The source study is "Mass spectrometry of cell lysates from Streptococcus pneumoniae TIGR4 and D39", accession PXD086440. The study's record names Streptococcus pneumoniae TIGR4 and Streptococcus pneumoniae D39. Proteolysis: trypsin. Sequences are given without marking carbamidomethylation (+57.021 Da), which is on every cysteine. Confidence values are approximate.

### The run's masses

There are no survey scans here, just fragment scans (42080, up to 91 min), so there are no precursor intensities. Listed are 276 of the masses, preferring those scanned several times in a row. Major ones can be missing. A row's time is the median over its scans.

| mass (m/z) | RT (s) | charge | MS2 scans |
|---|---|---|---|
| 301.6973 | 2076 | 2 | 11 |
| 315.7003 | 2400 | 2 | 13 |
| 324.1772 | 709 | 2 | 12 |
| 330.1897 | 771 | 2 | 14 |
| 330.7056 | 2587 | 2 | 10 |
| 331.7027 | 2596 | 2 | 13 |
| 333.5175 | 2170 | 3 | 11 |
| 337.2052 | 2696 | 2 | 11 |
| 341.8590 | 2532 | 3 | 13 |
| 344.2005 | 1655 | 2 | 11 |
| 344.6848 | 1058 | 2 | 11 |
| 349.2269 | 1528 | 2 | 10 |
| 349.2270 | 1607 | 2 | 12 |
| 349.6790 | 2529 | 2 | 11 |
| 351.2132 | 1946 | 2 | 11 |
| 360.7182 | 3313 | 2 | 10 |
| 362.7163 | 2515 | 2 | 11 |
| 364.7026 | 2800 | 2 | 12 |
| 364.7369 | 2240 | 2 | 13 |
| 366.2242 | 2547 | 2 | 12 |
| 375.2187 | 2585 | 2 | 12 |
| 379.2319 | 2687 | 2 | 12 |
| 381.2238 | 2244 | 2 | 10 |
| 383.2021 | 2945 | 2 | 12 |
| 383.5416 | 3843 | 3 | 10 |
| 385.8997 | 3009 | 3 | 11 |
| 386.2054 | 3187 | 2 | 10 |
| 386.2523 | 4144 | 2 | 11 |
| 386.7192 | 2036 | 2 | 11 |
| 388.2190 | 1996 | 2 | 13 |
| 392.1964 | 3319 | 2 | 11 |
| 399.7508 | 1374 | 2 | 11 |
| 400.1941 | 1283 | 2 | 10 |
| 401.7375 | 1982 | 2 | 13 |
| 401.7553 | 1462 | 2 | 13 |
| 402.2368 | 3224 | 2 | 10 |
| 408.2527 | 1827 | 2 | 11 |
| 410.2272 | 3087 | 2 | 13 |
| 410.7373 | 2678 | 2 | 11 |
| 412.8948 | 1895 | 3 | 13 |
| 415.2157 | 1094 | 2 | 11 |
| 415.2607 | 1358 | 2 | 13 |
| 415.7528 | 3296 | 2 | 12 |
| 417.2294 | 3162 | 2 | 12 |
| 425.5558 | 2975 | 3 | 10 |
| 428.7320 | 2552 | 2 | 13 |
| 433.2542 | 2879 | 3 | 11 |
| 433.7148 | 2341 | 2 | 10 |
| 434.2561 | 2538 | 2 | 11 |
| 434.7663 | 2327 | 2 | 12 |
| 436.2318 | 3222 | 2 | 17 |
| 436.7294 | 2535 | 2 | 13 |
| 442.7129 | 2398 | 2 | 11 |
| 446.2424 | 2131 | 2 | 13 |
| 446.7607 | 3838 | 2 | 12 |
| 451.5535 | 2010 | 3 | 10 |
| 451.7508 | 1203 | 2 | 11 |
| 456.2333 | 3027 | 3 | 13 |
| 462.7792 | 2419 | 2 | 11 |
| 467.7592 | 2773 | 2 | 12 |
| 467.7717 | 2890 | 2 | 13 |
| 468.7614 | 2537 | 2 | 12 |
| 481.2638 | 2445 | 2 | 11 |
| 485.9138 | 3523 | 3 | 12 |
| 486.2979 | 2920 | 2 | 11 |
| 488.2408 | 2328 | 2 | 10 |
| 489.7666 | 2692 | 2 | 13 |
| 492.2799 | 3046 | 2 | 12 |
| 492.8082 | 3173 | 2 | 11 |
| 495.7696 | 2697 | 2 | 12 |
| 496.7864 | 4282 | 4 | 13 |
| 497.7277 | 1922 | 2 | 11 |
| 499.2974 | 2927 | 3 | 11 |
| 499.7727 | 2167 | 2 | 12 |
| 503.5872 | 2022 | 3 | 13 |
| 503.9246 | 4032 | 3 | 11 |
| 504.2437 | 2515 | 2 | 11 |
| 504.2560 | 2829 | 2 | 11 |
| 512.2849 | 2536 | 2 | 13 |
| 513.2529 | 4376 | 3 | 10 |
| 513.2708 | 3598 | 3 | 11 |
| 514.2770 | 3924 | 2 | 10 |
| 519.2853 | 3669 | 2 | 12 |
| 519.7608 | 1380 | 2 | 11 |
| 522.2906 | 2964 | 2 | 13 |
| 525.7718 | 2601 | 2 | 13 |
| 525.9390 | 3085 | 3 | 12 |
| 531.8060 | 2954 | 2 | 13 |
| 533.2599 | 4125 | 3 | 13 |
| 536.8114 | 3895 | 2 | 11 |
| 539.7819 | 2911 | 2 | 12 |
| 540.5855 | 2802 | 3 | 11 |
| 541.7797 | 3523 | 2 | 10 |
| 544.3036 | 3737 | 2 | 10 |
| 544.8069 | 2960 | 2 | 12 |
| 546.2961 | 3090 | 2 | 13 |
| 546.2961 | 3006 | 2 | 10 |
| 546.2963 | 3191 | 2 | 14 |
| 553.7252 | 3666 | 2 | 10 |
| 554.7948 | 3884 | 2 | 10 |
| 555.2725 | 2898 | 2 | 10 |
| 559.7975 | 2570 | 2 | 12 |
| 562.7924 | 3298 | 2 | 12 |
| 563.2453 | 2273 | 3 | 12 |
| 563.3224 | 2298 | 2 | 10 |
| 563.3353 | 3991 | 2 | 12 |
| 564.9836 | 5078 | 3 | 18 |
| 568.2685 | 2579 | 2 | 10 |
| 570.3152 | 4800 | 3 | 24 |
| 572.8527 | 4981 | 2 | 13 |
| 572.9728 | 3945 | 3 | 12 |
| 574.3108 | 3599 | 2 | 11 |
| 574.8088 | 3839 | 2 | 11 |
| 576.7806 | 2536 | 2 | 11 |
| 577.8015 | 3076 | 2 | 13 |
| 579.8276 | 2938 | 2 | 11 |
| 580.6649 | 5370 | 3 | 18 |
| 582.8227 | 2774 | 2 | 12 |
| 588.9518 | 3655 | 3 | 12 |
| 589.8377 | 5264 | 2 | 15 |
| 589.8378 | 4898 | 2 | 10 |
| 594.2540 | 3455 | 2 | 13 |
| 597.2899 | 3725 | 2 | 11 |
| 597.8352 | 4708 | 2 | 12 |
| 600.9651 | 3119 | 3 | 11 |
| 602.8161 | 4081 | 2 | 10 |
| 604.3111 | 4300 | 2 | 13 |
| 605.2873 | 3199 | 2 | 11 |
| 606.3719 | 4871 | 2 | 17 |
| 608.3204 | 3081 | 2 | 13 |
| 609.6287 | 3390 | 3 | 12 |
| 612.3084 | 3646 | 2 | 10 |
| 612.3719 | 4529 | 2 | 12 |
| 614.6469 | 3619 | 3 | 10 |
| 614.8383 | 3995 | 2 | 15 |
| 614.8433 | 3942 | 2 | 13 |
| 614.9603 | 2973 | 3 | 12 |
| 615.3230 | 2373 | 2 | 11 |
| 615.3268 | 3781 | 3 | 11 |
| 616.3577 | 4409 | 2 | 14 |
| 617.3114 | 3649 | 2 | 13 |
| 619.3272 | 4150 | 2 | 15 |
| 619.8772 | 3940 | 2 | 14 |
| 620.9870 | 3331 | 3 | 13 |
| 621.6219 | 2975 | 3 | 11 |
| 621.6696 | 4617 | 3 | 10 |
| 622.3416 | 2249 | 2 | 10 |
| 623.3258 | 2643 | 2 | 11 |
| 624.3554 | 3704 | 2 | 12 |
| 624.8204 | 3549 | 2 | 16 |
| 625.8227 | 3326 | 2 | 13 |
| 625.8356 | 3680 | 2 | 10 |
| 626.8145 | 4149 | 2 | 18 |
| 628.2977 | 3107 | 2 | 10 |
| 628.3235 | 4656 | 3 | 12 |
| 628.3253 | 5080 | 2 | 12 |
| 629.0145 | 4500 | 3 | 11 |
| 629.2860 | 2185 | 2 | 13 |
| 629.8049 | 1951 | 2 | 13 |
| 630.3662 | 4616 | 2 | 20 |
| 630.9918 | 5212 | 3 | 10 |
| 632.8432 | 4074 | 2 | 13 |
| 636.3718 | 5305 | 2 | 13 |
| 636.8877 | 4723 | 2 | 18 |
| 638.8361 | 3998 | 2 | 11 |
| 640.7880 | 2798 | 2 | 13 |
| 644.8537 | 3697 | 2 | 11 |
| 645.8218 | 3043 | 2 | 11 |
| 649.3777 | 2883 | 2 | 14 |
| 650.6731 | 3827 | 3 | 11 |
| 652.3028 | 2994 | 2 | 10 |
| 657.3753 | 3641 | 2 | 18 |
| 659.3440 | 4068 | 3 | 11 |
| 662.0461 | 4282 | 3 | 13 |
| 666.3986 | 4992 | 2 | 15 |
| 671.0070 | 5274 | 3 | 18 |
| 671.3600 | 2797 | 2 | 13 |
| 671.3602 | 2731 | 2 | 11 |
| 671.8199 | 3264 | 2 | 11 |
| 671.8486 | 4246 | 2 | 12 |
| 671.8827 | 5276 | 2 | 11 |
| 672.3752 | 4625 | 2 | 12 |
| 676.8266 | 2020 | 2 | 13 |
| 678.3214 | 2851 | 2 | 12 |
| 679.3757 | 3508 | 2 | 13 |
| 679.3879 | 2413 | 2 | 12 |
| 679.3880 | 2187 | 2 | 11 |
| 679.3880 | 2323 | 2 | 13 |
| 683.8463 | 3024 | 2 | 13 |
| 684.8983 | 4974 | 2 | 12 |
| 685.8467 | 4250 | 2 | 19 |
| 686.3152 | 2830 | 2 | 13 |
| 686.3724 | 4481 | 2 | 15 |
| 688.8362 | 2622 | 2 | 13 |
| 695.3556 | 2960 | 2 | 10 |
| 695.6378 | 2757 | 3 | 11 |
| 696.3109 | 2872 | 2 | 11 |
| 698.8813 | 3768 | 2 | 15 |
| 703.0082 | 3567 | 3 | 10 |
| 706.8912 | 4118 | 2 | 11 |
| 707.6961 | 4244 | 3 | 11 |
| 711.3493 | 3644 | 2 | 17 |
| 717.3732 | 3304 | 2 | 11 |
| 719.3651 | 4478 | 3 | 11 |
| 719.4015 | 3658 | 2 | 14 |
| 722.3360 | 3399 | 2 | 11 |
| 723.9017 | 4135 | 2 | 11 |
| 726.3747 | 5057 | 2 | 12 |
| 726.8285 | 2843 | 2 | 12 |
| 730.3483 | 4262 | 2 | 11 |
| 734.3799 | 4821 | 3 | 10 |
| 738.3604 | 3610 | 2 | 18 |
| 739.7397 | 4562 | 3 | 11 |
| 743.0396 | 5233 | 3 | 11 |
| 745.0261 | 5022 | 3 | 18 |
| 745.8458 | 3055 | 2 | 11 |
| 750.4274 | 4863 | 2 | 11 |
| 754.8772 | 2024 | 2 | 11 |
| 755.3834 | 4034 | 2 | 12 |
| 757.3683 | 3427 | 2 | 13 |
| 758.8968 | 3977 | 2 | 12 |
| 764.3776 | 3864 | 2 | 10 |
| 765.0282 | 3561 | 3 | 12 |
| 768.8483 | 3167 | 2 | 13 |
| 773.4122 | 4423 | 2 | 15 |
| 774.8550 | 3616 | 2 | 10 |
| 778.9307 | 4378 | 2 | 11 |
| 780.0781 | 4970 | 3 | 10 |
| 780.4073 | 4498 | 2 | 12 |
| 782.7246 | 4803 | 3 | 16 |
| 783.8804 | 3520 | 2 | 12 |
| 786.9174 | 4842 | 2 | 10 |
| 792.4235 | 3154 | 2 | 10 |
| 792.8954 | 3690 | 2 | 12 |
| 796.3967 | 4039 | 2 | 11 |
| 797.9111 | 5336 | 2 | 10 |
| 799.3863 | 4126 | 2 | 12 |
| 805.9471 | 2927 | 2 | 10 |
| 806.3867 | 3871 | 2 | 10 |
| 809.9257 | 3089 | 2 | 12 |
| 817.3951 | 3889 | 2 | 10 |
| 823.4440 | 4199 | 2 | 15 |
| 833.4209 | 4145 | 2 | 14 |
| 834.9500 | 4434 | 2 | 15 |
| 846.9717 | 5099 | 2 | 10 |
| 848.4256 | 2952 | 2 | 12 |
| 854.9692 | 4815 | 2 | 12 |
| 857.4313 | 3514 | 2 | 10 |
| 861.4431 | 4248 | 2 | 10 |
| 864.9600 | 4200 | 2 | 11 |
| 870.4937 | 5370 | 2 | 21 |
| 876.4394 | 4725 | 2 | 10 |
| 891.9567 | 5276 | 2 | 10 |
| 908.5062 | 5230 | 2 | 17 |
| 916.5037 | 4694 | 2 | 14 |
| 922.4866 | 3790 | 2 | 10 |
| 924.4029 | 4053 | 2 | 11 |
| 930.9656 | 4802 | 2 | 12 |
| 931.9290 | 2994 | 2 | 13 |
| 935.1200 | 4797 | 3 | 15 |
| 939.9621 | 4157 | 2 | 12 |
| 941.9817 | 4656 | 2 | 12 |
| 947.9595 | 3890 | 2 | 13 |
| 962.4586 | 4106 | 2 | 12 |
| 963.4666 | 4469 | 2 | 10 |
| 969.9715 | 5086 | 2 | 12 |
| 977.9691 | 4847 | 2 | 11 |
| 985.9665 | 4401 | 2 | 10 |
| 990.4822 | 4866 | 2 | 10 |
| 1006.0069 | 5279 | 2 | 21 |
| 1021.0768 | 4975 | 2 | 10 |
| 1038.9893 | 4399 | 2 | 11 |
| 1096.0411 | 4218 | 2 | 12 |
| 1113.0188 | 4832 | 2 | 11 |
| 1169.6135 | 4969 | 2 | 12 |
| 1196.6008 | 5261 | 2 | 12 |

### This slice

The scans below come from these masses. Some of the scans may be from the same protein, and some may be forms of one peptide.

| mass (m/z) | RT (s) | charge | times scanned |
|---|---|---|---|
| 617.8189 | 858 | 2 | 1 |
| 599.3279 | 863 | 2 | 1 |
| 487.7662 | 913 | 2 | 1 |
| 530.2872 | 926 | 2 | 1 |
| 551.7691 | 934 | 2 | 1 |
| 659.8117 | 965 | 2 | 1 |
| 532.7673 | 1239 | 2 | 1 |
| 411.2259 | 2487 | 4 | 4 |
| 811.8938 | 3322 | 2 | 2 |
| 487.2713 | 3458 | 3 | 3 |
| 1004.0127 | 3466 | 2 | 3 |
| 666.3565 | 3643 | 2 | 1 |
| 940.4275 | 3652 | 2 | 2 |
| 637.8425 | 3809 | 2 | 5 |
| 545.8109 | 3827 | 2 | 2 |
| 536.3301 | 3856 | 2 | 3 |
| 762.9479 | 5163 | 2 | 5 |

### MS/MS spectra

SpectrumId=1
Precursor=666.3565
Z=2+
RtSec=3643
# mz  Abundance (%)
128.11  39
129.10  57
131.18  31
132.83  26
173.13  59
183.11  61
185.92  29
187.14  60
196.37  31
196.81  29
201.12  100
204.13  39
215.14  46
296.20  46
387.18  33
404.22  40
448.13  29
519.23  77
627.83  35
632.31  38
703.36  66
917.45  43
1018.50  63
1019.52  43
Leading candidate: VTITDVAIDEAGK (very strong)
From: Pullulanase A (spuA, A0A0H2UNG0)
Matched peaks: 129.10 (y1-H2O), 173.13 (a2), 183.11 (b2-H2O), 187.14 (internal TI-CO), 201.12 (b2), 204.13 (y2), 215.14 (internal TI), 296.20 (b3-H2O), 387.18 (y4-NH3), 404.22 (y4), 519.23 (y5), 632.31 (y6), 703.36 (y7), 917.45 (y9), 1018.50 (y10)

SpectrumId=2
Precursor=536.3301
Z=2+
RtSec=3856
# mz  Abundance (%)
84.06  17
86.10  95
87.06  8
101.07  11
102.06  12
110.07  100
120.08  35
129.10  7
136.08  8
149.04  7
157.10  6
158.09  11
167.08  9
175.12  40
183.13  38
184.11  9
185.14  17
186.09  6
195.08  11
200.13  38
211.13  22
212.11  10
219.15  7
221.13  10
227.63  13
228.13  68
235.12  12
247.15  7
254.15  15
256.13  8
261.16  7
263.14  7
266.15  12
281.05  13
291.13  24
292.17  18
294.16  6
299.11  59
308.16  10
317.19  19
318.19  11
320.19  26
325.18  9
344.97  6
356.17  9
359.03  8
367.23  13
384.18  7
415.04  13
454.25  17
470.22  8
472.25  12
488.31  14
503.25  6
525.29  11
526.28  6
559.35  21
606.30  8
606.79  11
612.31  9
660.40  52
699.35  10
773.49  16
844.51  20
Leading candidate: LNALTATVLR (very strong)
From: Pullulanase A (spuA, A0A0H2UNG0)
Matched peaks: 86.10 (imm. L/I), 87.06 (imm. N), 158.09 (y1-NH3), 175.12 (y1), 228.13 (b2), 488.31 (y4), 559.35 (y5), 660.40 (y6), 773.49 (y7), 844.51 (y8)

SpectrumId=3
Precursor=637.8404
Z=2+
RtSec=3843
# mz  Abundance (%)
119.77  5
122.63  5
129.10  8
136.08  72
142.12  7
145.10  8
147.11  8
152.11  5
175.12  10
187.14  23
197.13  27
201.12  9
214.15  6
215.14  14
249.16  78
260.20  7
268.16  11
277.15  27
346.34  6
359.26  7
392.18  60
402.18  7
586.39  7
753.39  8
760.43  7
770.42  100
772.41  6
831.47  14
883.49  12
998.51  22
Leading candidate: YIDIPLNEAAR (strong)
From: Pullulanase A (spuA, A0A0H2UNG0)
Matched peaks: 136.08 (imm. Y), 175.12 (y1), 249.16 (a2), 277.15 (b2), 392.18 (b3), 753.39 (y7-NH3), 770.42 (y7), 883.49 (y8), 998.51 (y9)

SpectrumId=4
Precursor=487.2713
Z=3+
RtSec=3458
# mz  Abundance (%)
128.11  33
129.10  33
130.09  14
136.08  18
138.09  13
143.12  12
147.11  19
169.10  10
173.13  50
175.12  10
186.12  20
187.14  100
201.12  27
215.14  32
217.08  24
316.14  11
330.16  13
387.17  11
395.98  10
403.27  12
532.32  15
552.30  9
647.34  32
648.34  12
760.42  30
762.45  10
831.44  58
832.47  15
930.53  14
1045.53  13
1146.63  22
Compared with scan 1, this peptide measures about 128.09 Da heavier. The peaks in common include scan 1's b2. Moved by the same mass: that scan's y4 to 532.32 (y5 here), y6 to 760.42 (y7 here), y9 to 1045.53 (y10 here).
Leading candidate: VTITDVAIDEAGKK (very strong)
From: Pullulanase A (spuA, A0A0H2UNG0)
Matched peaks: 129.10 (y1-H2O), 130.09 (y1-NH3), 147.11 (y1), 173.13 (a2), 201.12 (b2), 330.16 (internal ITD), 403.27 (y4), 532.32 (y5), 647.34 (y6), 648.34 (b13-H2O(2+)), 760.42 (y7), 930.53 (y9), 1045.53 (y10)

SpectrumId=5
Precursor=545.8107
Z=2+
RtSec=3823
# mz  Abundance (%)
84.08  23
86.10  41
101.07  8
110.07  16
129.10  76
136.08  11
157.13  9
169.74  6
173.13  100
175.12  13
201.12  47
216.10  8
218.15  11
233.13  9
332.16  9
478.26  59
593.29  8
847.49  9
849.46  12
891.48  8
Leading candidate: TVLALDPYAK (strong)
From: Pullulanase A (spuA, A0A0H2UNG0)
Matched peaks: 84.08 (imm. K-NH3), 86.10 (imm. L/I), 129.10 (y1-H2O), 136.08 (imm. Y), 173.13 (a2), 201.12 (b2), 218.15 (y2), 332.16 (internal PYA), 478.26 (y4), 593.29 (y5)

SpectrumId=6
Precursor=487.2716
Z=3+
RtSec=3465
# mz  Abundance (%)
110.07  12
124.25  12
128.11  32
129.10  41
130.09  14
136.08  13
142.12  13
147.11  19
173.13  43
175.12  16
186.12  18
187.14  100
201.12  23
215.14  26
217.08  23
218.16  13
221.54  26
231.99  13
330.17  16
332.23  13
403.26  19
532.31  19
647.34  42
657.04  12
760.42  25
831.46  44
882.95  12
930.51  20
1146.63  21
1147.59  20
The same precursor as scan 4 and at about the same time. The peaks in common include that scan's b2, y1, y4, y5, y6 and y7.
Leading candidate: VTITDVAIDEAGKK (very strong)
From: Pullulanase A (spuA, A0A0H2UNG0)
Matched peaks: 129.10 (y1-H2O), 130.09 (y1-NH3), 147.11 (y1), 173.13 (a2), 201.12 (b2), 330.17 (internal ITD), 332.23 (y3), 403.26 (y4), 532.31 (y5), 647.34 (y6), 760.42 (y7), 831.46 (y8)

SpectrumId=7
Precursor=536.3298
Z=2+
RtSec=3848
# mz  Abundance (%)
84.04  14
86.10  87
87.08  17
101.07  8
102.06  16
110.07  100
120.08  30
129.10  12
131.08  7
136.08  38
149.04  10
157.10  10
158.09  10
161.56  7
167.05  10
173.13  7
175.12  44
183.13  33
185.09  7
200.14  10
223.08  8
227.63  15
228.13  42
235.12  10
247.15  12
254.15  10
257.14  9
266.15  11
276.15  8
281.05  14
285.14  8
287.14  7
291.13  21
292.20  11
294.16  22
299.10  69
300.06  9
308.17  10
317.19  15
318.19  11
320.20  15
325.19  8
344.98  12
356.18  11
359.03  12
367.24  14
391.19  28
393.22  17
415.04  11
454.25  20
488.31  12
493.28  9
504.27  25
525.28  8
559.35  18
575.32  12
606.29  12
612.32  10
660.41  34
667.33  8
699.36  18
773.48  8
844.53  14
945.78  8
The same precursor as scan 2 and at about the same time. The peaks in common include scan 2's b2, y1, y4, y5, y6, y7 and y8.
Leading candidate: LNALTATVLR (very strong)
From: Pullulanase A (spuA, A0A0H2UNG0)
Matched peaks: 86.10 (imm. L/I), 158.09 (y1-NH3), 175.12 (y1), 200.14 (a2), 228.13 (b2), 488.31 (y4), 559.35 (y5), 660.41 (y6), 773.48 (y7), 844.53 (y8)
Apparently also in the isolation window: NPIVFAFHPSAQESSAHAAR, 4+, precursor 535.02. Ions: 317.19 (y3), 325.19 (b3), 454.25 (y4), 525.28 (y5)

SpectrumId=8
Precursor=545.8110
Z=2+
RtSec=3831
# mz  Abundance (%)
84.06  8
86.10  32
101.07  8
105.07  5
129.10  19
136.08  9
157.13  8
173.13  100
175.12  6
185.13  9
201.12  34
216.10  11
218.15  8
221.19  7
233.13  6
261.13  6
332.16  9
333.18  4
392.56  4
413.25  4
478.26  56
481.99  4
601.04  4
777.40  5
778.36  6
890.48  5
The same precursor as scan 5 and at about the same time. Recurring here: scan 5's b2, y2 and y4.
Leading candidate: TVLALDPYAK (strong)
From: Pullulanase A (spuA, A0A0H2UNG0)
Matched peaks: 86.10 (imm. L/I), 129.10 (y1-H2O), 136.08 (imm. Y), 157.13 (internal LA-CO), 173.13 (a2), 185.13 (internal LA), 201.12 (b2), 218.15 (y2), 233.13 (internal PY-CO), 261.13 (internal PY), 332.16 (internal PYA), 478.26 (y4), 777.40 (y7)

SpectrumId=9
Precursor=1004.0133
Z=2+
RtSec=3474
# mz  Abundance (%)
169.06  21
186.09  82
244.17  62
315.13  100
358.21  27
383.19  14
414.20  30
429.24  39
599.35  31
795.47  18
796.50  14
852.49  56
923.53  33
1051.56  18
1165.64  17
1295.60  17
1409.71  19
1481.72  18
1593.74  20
Leading candidate: NAEVLADENQAGPVGIANPK (very strong)
From: Pullulanase A (spuA, A0A0H2UNG0)
Matched peaks: 169.06 (b2-NH3), 186.09 (b2), 244.17 (y2), 315.13 (b3), 358.21 (y3), 414.20 (b4), 429.24 (y4), 599.35 (y6), 795.47 (y8), 852.49 (y9), 923.53 (y10), 1165.64 (y12), 1409.71 (y14)

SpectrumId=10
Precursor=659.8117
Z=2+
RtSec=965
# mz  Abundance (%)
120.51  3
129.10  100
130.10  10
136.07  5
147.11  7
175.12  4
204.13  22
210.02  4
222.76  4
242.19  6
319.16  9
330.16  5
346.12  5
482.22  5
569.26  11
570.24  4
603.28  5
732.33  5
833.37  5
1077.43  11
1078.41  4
Leading candidate: LKDETYSYDGK (very strong)
From: Pullulanase A (spuA, A0A0H2UNG0)
Matched peaks: 129.10 (y1-H2O), 136.07 (imm. Y), 147.11 (y1), 204.13 (y2), 242.19 (b2), 319.16 (y3), 346.12 (internal DET), 482.22 (y4), 569.26 (y5), 732.33 (y6), 833.37 (y7), 1077.43 (y9)

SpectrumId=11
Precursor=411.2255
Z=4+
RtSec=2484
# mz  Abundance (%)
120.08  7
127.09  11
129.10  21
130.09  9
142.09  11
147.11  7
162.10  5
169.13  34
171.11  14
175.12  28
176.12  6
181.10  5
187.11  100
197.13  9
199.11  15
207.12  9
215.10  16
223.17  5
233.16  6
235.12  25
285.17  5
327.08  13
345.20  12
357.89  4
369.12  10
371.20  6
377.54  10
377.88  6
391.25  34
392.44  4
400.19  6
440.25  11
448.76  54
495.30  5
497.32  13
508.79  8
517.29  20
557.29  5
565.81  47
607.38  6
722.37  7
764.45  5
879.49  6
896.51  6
Leading candidate: DVTPVPHN[+0.9840]GARPPKR (very strong)
From: Small ribosomal subunit protein uS11 (rpsK, Q04ML2)
Matched peaks: 171.11 (internal TP-CO), 175.12 (y1), 181.10 (internal TP-H2O), 187.11 (a2), 197.13 (internal PV), 199.11 (internal TP), 207.12 (internal PH-CO), 215.10 (b2), 235.12 (internal PH), 285.17 (internal GAR), 345.20 (y9(3+)), 377.54 (y10(3+)), 391.25 (y7(2+)), 440.25 (y8-NH3(2+)), 448.76 (y8(2+)), 497.32 (y4), 517.29 (y9(2+)), 557.29 (y10-NH3(2+)), 565.81 (y10(2+)), 764.45 (y7-NH3), 879.49 (y8-NH3), 896.51 (y8)

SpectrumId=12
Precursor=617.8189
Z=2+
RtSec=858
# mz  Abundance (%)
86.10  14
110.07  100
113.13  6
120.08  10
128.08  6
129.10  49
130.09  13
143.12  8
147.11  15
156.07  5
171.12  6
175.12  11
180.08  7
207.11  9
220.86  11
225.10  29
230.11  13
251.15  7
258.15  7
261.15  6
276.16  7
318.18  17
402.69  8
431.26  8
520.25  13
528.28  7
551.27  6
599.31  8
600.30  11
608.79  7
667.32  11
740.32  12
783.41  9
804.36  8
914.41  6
Leading candidate: HSNITNHLGNK (very strong)
From: Pullulanase A (spuA, A0A0H2UNG0)
Matched peaks: 86.10 (imm. L/I), 110.07 (imm. H), 129.10 (y1-H2O), 130.09 (y1-NH3), 147.11 (y1), 225.10 (b2), 251.15 (internal HL), 261.15 (y2), 318.18 (y3), 402.69 (b7(2+)), 431.26 (y4), 667.32 (b6), 783.41 (y7)

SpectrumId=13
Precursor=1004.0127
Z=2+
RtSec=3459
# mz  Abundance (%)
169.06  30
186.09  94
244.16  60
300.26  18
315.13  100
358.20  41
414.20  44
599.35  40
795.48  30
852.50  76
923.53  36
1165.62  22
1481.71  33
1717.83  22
The same precursor as scan 9 and at about the same time. Recurring here: scan 9's b4, y2, y3, y6, y8, y9, y10 and y12.
Leading candidate: NAEVLADENQAGPVGIANPK (very strong)
From: Pullulanase A (spuA, A0A0H2UNG0)
Matched peaks: 169.06 (b2-NH3), 186.09 (b2), 244.16 (y2), 315.13 (b3), 358.20 (y3), 414.20 (b4), 599.35 (y6), 795.48 (y8), 852.50 (y9), 923.53 (y10), 1165.62 (y12)

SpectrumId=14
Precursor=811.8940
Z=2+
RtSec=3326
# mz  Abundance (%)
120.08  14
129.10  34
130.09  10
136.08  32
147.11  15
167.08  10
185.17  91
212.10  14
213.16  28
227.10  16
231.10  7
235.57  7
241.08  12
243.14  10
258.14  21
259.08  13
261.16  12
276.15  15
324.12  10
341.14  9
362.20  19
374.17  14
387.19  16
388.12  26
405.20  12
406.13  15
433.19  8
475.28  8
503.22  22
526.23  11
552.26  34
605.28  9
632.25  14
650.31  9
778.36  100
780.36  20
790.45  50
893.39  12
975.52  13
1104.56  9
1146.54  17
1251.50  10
Leading candidate: SGYPNEGQPAFITGGK (strong)
From: Pullulanase A (spuA, A0A0H2UNG0)
Matched peaks: 120.08 (imm. F), 129.10 (y1-H2O), 130.09 (y1-NH3), 136.08 (imm. Y), 147.11 (y1), 261.16 (y3), 362.20 (y4), 475.28 (y5), 790.45 (y8), 975.52 (y10), 1104.56 (y11)

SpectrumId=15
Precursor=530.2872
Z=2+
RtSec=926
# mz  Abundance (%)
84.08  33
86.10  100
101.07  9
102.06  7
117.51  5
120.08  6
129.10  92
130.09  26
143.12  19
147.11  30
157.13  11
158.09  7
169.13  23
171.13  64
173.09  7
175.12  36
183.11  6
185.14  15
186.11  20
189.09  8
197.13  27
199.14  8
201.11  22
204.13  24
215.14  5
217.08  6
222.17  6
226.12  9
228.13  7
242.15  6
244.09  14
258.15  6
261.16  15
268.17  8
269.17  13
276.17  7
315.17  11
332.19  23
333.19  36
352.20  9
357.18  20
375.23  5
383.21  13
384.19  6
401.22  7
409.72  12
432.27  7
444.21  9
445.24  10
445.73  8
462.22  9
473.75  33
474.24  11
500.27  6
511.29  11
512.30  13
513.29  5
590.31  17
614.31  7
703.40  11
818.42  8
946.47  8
Leading candidate: LGADLKEEGK (very strong)
From: Pullulanase A (spuA, A0A0H2UNG0)
Matched peaks: 86.10 (imm. L/I), 102.06 (imm. E), 143.12 (a2), 147.11 (y1), 204.13 (y2), 242.15 (b3), 244.09 (internal GAD), 315.17 (y3-H2O), 352.20 (y6(2+)), 357.18 (b4), 409.72 (y7(2+)), 444.21 (y4-H2O), 445.24 (y8(2+)), 462.22 (y4), 473.75 (y9(2+)), 500.27 (internal LKEE), 590.31 (y5), 703.40 (y6), 818.42 (y7), 946.47 (y9)

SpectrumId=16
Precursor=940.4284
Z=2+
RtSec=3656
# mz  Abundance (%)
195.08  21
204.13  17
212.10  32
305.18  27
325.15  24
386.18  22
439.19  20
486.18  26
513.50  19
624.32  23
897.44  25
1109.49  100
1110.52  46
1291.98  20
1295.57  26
Leading candidate: NPSSAQWPDGTDFTATGK (strong)
From: Pullulanase A (spuA, A0A0H2UNG0)
Matched peaks: 195.08 (b2-NH3), 204.13 (y2), 212.10 (b2), 305.18 (y3), 386.18 (internal AQW), 439.19 (b5-H2O), 486.18 (internal PDGTD), 624.32 (y6), 897.44 (y9), 1109.49 (y11), 1295.57 (y12)

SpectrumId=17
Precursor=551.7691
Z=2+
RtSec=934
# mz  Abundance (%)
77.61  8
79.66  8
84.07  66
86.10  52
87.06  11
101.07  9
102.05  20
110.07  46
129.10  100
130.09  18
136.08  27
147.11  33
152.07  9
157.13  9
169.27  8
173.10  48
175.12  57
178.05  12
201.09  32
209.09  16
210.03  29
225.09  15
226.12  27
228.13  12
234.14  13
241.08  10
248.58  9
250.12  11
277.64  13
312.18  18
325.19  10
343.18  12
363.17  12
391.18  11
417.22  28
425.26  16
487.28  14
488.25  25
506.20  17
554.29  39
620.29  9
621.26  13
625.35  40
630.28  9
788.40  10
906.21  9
Leading candidate: AENYAEIHR (very strong)
From: Pullulanase A (spuA, A0A0H2UNG0)
Matched peaks: 86.10 (imm. L/I), 87.06 (imm. N), 102.05 (imm. E), 110.07 (imm. H), 136.08 (imm. Y), 175.12 (y1), 201.09 (b2), 312.18 (y2), 425.26 (y3), 625.35 (y5), 788.40 (y6)

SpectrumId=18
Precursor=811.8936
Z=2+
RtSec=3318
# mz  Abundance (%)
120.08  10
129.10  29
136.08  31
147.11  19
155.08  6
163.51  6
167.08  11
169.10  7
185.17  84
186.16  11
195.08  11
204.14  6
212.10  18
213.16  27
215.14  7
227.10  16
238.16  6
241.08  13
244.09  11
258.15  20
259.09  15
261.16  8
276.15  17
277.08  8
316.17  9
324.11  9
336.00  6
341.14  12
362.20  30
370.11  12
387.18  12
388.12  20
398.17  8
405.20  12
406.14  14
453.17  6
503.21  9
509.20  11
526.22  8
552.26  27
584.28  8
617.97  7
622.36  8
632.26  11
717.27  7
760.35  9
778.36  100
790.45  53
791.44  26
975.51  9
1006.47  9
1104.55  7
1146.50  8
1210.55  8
The same precursor as scan 14 and at about the same time. Recurring here: that scan's y1, y3, y4, y8 and y10.
Leading candidate: SGYPNEGQPAFITGGK (very strong)
From: Pullulanase A (spuA, A0A0H2UNG0)
Matched peaks: 120.08 (imm. F), 129.10 (y1-H2O), 136.08 (imm. Y), 147.11 (y1), 204.14 (y2), 261.16 (y3), 316.17 (internal PAF), 341.14 (internal PNE), 362.20 (y4), 398.17 (internal PNEG), 526.22 (internal PNEGQ), 622.36 (y6), 790.45 (y8), 975.51 (y10)

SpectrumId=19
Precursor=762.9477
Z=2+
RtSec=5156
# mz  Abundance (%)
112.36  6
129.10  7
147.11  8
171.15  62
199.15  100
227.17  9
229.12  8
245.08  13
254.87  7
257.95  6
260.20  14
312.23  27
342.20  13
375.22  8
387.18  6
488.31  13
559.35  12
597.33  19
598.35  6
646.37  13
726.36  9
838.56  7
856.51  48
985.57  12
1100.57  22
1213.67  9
Leading candidate: VVLLDEPLSALDLK (very strong)
From: Spermidine/putrescine import ATP-binding protein PotA (potA, Q04JW0)
Matched peaks: 129.10 (y1-H2O), 147.11 (y1), 171.15 (a2), 227.17 (internal LL), 229.12 (internal LD), 260.20 (y2), 312.23 (b3), 342.20 (internal LLD), 375.22 (y3), 488.31 (y4), 559.35 (y5), 597.33 (internal PLSALD), 646.37 (y6), 856.51 (y8), 985.57 (y9), 1100.57 (y10), 1213.67 (y11)

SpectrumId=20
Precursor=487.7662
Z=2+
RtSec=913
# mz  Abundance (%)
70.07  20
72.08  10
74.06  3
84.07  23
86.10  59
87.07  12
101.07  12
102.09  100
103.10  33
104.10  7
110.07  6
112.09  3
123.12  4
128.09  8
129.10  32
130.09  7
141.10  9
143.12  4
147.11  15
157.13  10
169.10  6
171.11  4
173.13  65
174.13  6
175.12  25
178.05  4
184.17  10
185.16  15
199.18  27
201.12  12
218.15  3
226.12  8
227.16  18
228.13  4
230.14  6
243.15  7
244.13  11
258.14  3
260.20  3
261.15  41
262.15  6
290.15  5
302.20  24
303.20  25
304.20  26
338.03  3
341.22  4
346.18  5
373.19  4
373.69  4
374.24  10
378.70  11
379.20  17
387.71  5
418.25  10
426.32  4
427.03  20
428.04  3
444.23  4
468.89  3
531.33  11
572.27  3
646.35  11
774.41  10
Leading candidate: SLQDIKDR (very strong)
From: Pullulanase A (spuA, A0A0H2UNG0)
Matched peaks: 86.10 (imm. L/I), 101.07 (imm. Q), 112.09 (imm. R-NH3), 173.13 (a2), 175.12 (y1), 201.12 (b2), 290.15 (y2), 378.70 (y6-H2O(2+)), 379.20 (y6-NH3(2+)), 387.71 (y6(2+)), 418.25 (y3), 531.33 (y4), 646.35 (y5), 774.41 (y6)

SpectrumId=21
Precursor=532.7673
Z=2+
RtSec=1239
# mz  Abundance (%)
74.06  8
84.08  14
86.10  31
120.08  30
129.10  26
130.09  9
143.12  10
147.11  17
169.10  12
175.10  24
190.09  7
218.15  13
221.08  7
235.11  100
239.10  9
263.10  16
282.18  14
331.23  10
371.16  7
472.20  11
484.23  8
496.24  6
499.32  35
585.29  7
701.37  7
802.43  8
Leading candidate: DFTSDPAIAK (very strong)
From: Pullulanase A (spuA, A0A0H2UNG0)
Matched peaks: 74.06 (imm. T), 84.08 (imm. K-NH3), 86.10 (imm. L/I), 120.08 (imm. F), 129.10 (y1-H2O), 130.09 (y1-NH3), 147.11 (y1), 169.10 (internal PA), 218.15 (y2), 235.11 (a2), 263.10 (b2), 282.18 (internal PAI), 331.23 (y3), 371.16 (internal SDPA), 499.32 (y5), 701.37 (y7), 802.43 (y8)

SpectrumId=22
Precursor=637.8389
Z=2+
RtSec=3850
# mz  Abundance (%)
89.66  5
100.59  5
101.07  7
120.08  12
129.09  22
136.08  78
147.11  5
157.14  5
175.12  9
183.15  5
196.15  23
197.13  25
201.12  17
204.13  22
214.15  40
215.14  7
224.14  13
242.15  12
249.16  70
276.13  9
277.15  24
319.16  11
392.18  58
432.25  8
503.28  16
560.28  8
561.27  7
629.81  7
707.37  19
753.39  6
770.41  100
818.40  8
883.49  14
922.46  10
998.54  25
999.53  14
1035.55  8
The same precursor as scan 3 and at about the same time. Recurring here: scan 3's b2, b3, y1, y7 and y8.
Leading candidate: YIDIPLNEAAR (very strong)
From: Pullulanase A (spuA, A0A0H2UNG0)
Matched peaks: 136.08 (imm. Y), 175.12 (y1), 249.16 (a2), 277.15 (b2), 392.18 (b3), 560.28 (y5), 753.39 (y7-NH3), 770.41 (y7), 883.49 (y8), 998.54 (y9)

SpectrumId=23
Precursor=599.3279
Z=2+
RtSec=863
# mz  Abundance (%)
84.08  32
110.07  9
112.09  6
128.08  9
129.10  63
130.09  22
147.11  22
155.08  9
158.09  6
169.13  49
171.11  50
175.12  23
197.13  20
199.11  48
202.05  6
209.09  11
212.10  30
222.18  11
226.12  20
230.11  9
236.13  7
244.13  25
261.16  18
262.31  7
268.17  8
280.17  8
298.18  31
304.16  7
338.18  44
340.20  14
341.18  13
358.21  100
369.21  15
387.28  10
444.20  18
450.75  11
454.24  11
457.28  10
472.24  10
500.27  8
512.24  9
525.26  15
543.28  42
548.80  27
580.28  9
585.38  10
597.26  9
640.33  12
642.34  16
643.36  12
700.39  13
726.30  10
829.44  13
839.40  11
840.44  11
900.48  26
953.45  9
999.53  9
Leading candidate: TPVAEDKVPNK (very strong)
From: Pullulanase A (spuA, A0A0H2UNG0)
Matched peaks: 84.08 (imm. K-NH3), 129.10 (y1-H2O), 147.11 (y1), 169.13 (internal PV-CO), 171.11 (a2), 197.13 (internal PV), 199.11 (b2), 212.10 (internal PN), 244.13 (y2-NH3), 261.16 (y2), 280.17 (b3-H2O), 298.18 (b3), 340.20 (y3-H2O), 341.18 (y3-NH3), 358.21 (y3), 369.21 (b4), 450.75 (y8(2+)), 457.28 (y4), 472.24 (internal EDKV), 500.27 (y9(2+)), 512.24 (internal PVAED), 548.80 (y10(2+)), 585.38 (y5), 640.33 (internal PVAEDK), 700.39 (y6), 829.44 (y7), 840.44 (b8), 900.48 (y8), 999.53 (y9)

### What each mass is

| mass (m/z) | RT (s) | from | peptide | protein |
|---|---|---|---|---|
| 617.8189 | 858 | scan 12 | HSNITNHLGNK | spuA |
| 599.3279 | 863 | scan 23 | TPVAEDKVPNK | spuA |
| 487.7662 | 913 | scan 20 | SLQDIKDR | spuA |
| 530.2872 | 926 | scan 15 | LGADLKEEGK | spuA |
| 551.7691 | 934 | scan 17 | AENYAEIHR | spuA |
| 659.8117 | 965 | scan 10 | LKDETYSYDGK | spuA |
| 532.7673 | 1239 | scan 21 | DFTSDPAIAK | spuA |
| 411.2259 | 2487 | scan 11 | DVTPVPHN[+0.9840]GARPPKR | rpsK |
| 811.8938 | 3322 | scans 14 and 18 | SGYPNEGQPAFITGGK | spuA |
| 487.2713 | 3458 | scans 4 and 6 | VTITDVAIDEAGKK | spuA |
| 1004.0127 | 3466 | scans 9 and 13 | NAEVLADENQAGPVGIANPK | spuA |
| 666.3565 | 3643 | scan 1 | VTITDVAIDEAGK | spuA |
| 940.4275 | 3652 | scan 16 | NPSSAQWPDGTDFTATGK | spuA |
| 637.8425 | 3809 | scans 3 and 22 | YIDIPLNEAAR | spuA |
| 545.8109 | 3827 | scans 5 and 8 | TVLALDPYAK | spuA |
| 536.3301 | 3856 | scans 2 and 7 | LNALTATVLR | spuA |
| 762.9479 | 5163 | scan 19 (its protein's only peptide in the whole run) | VVLLDEPLSALDLK | potA (rests on one peptide) |

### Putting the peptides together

- Scans 1, 2, 3, 4, 5, 6, 7, 8, 9, 10, 12, 13, 14, 15, 16, 17, 18, 20, 21, 22 and 23: 15 peptides of Pullulanase A (spuA, A0A0H2UNG0). These scans cover residues 270-287, 291-301, 385-409, 440-460, 531-540, 597-606, 847-862, 914-922, 959-969, 1038-1045, 1100-1119 and 1130-1139 of its 1280 residues.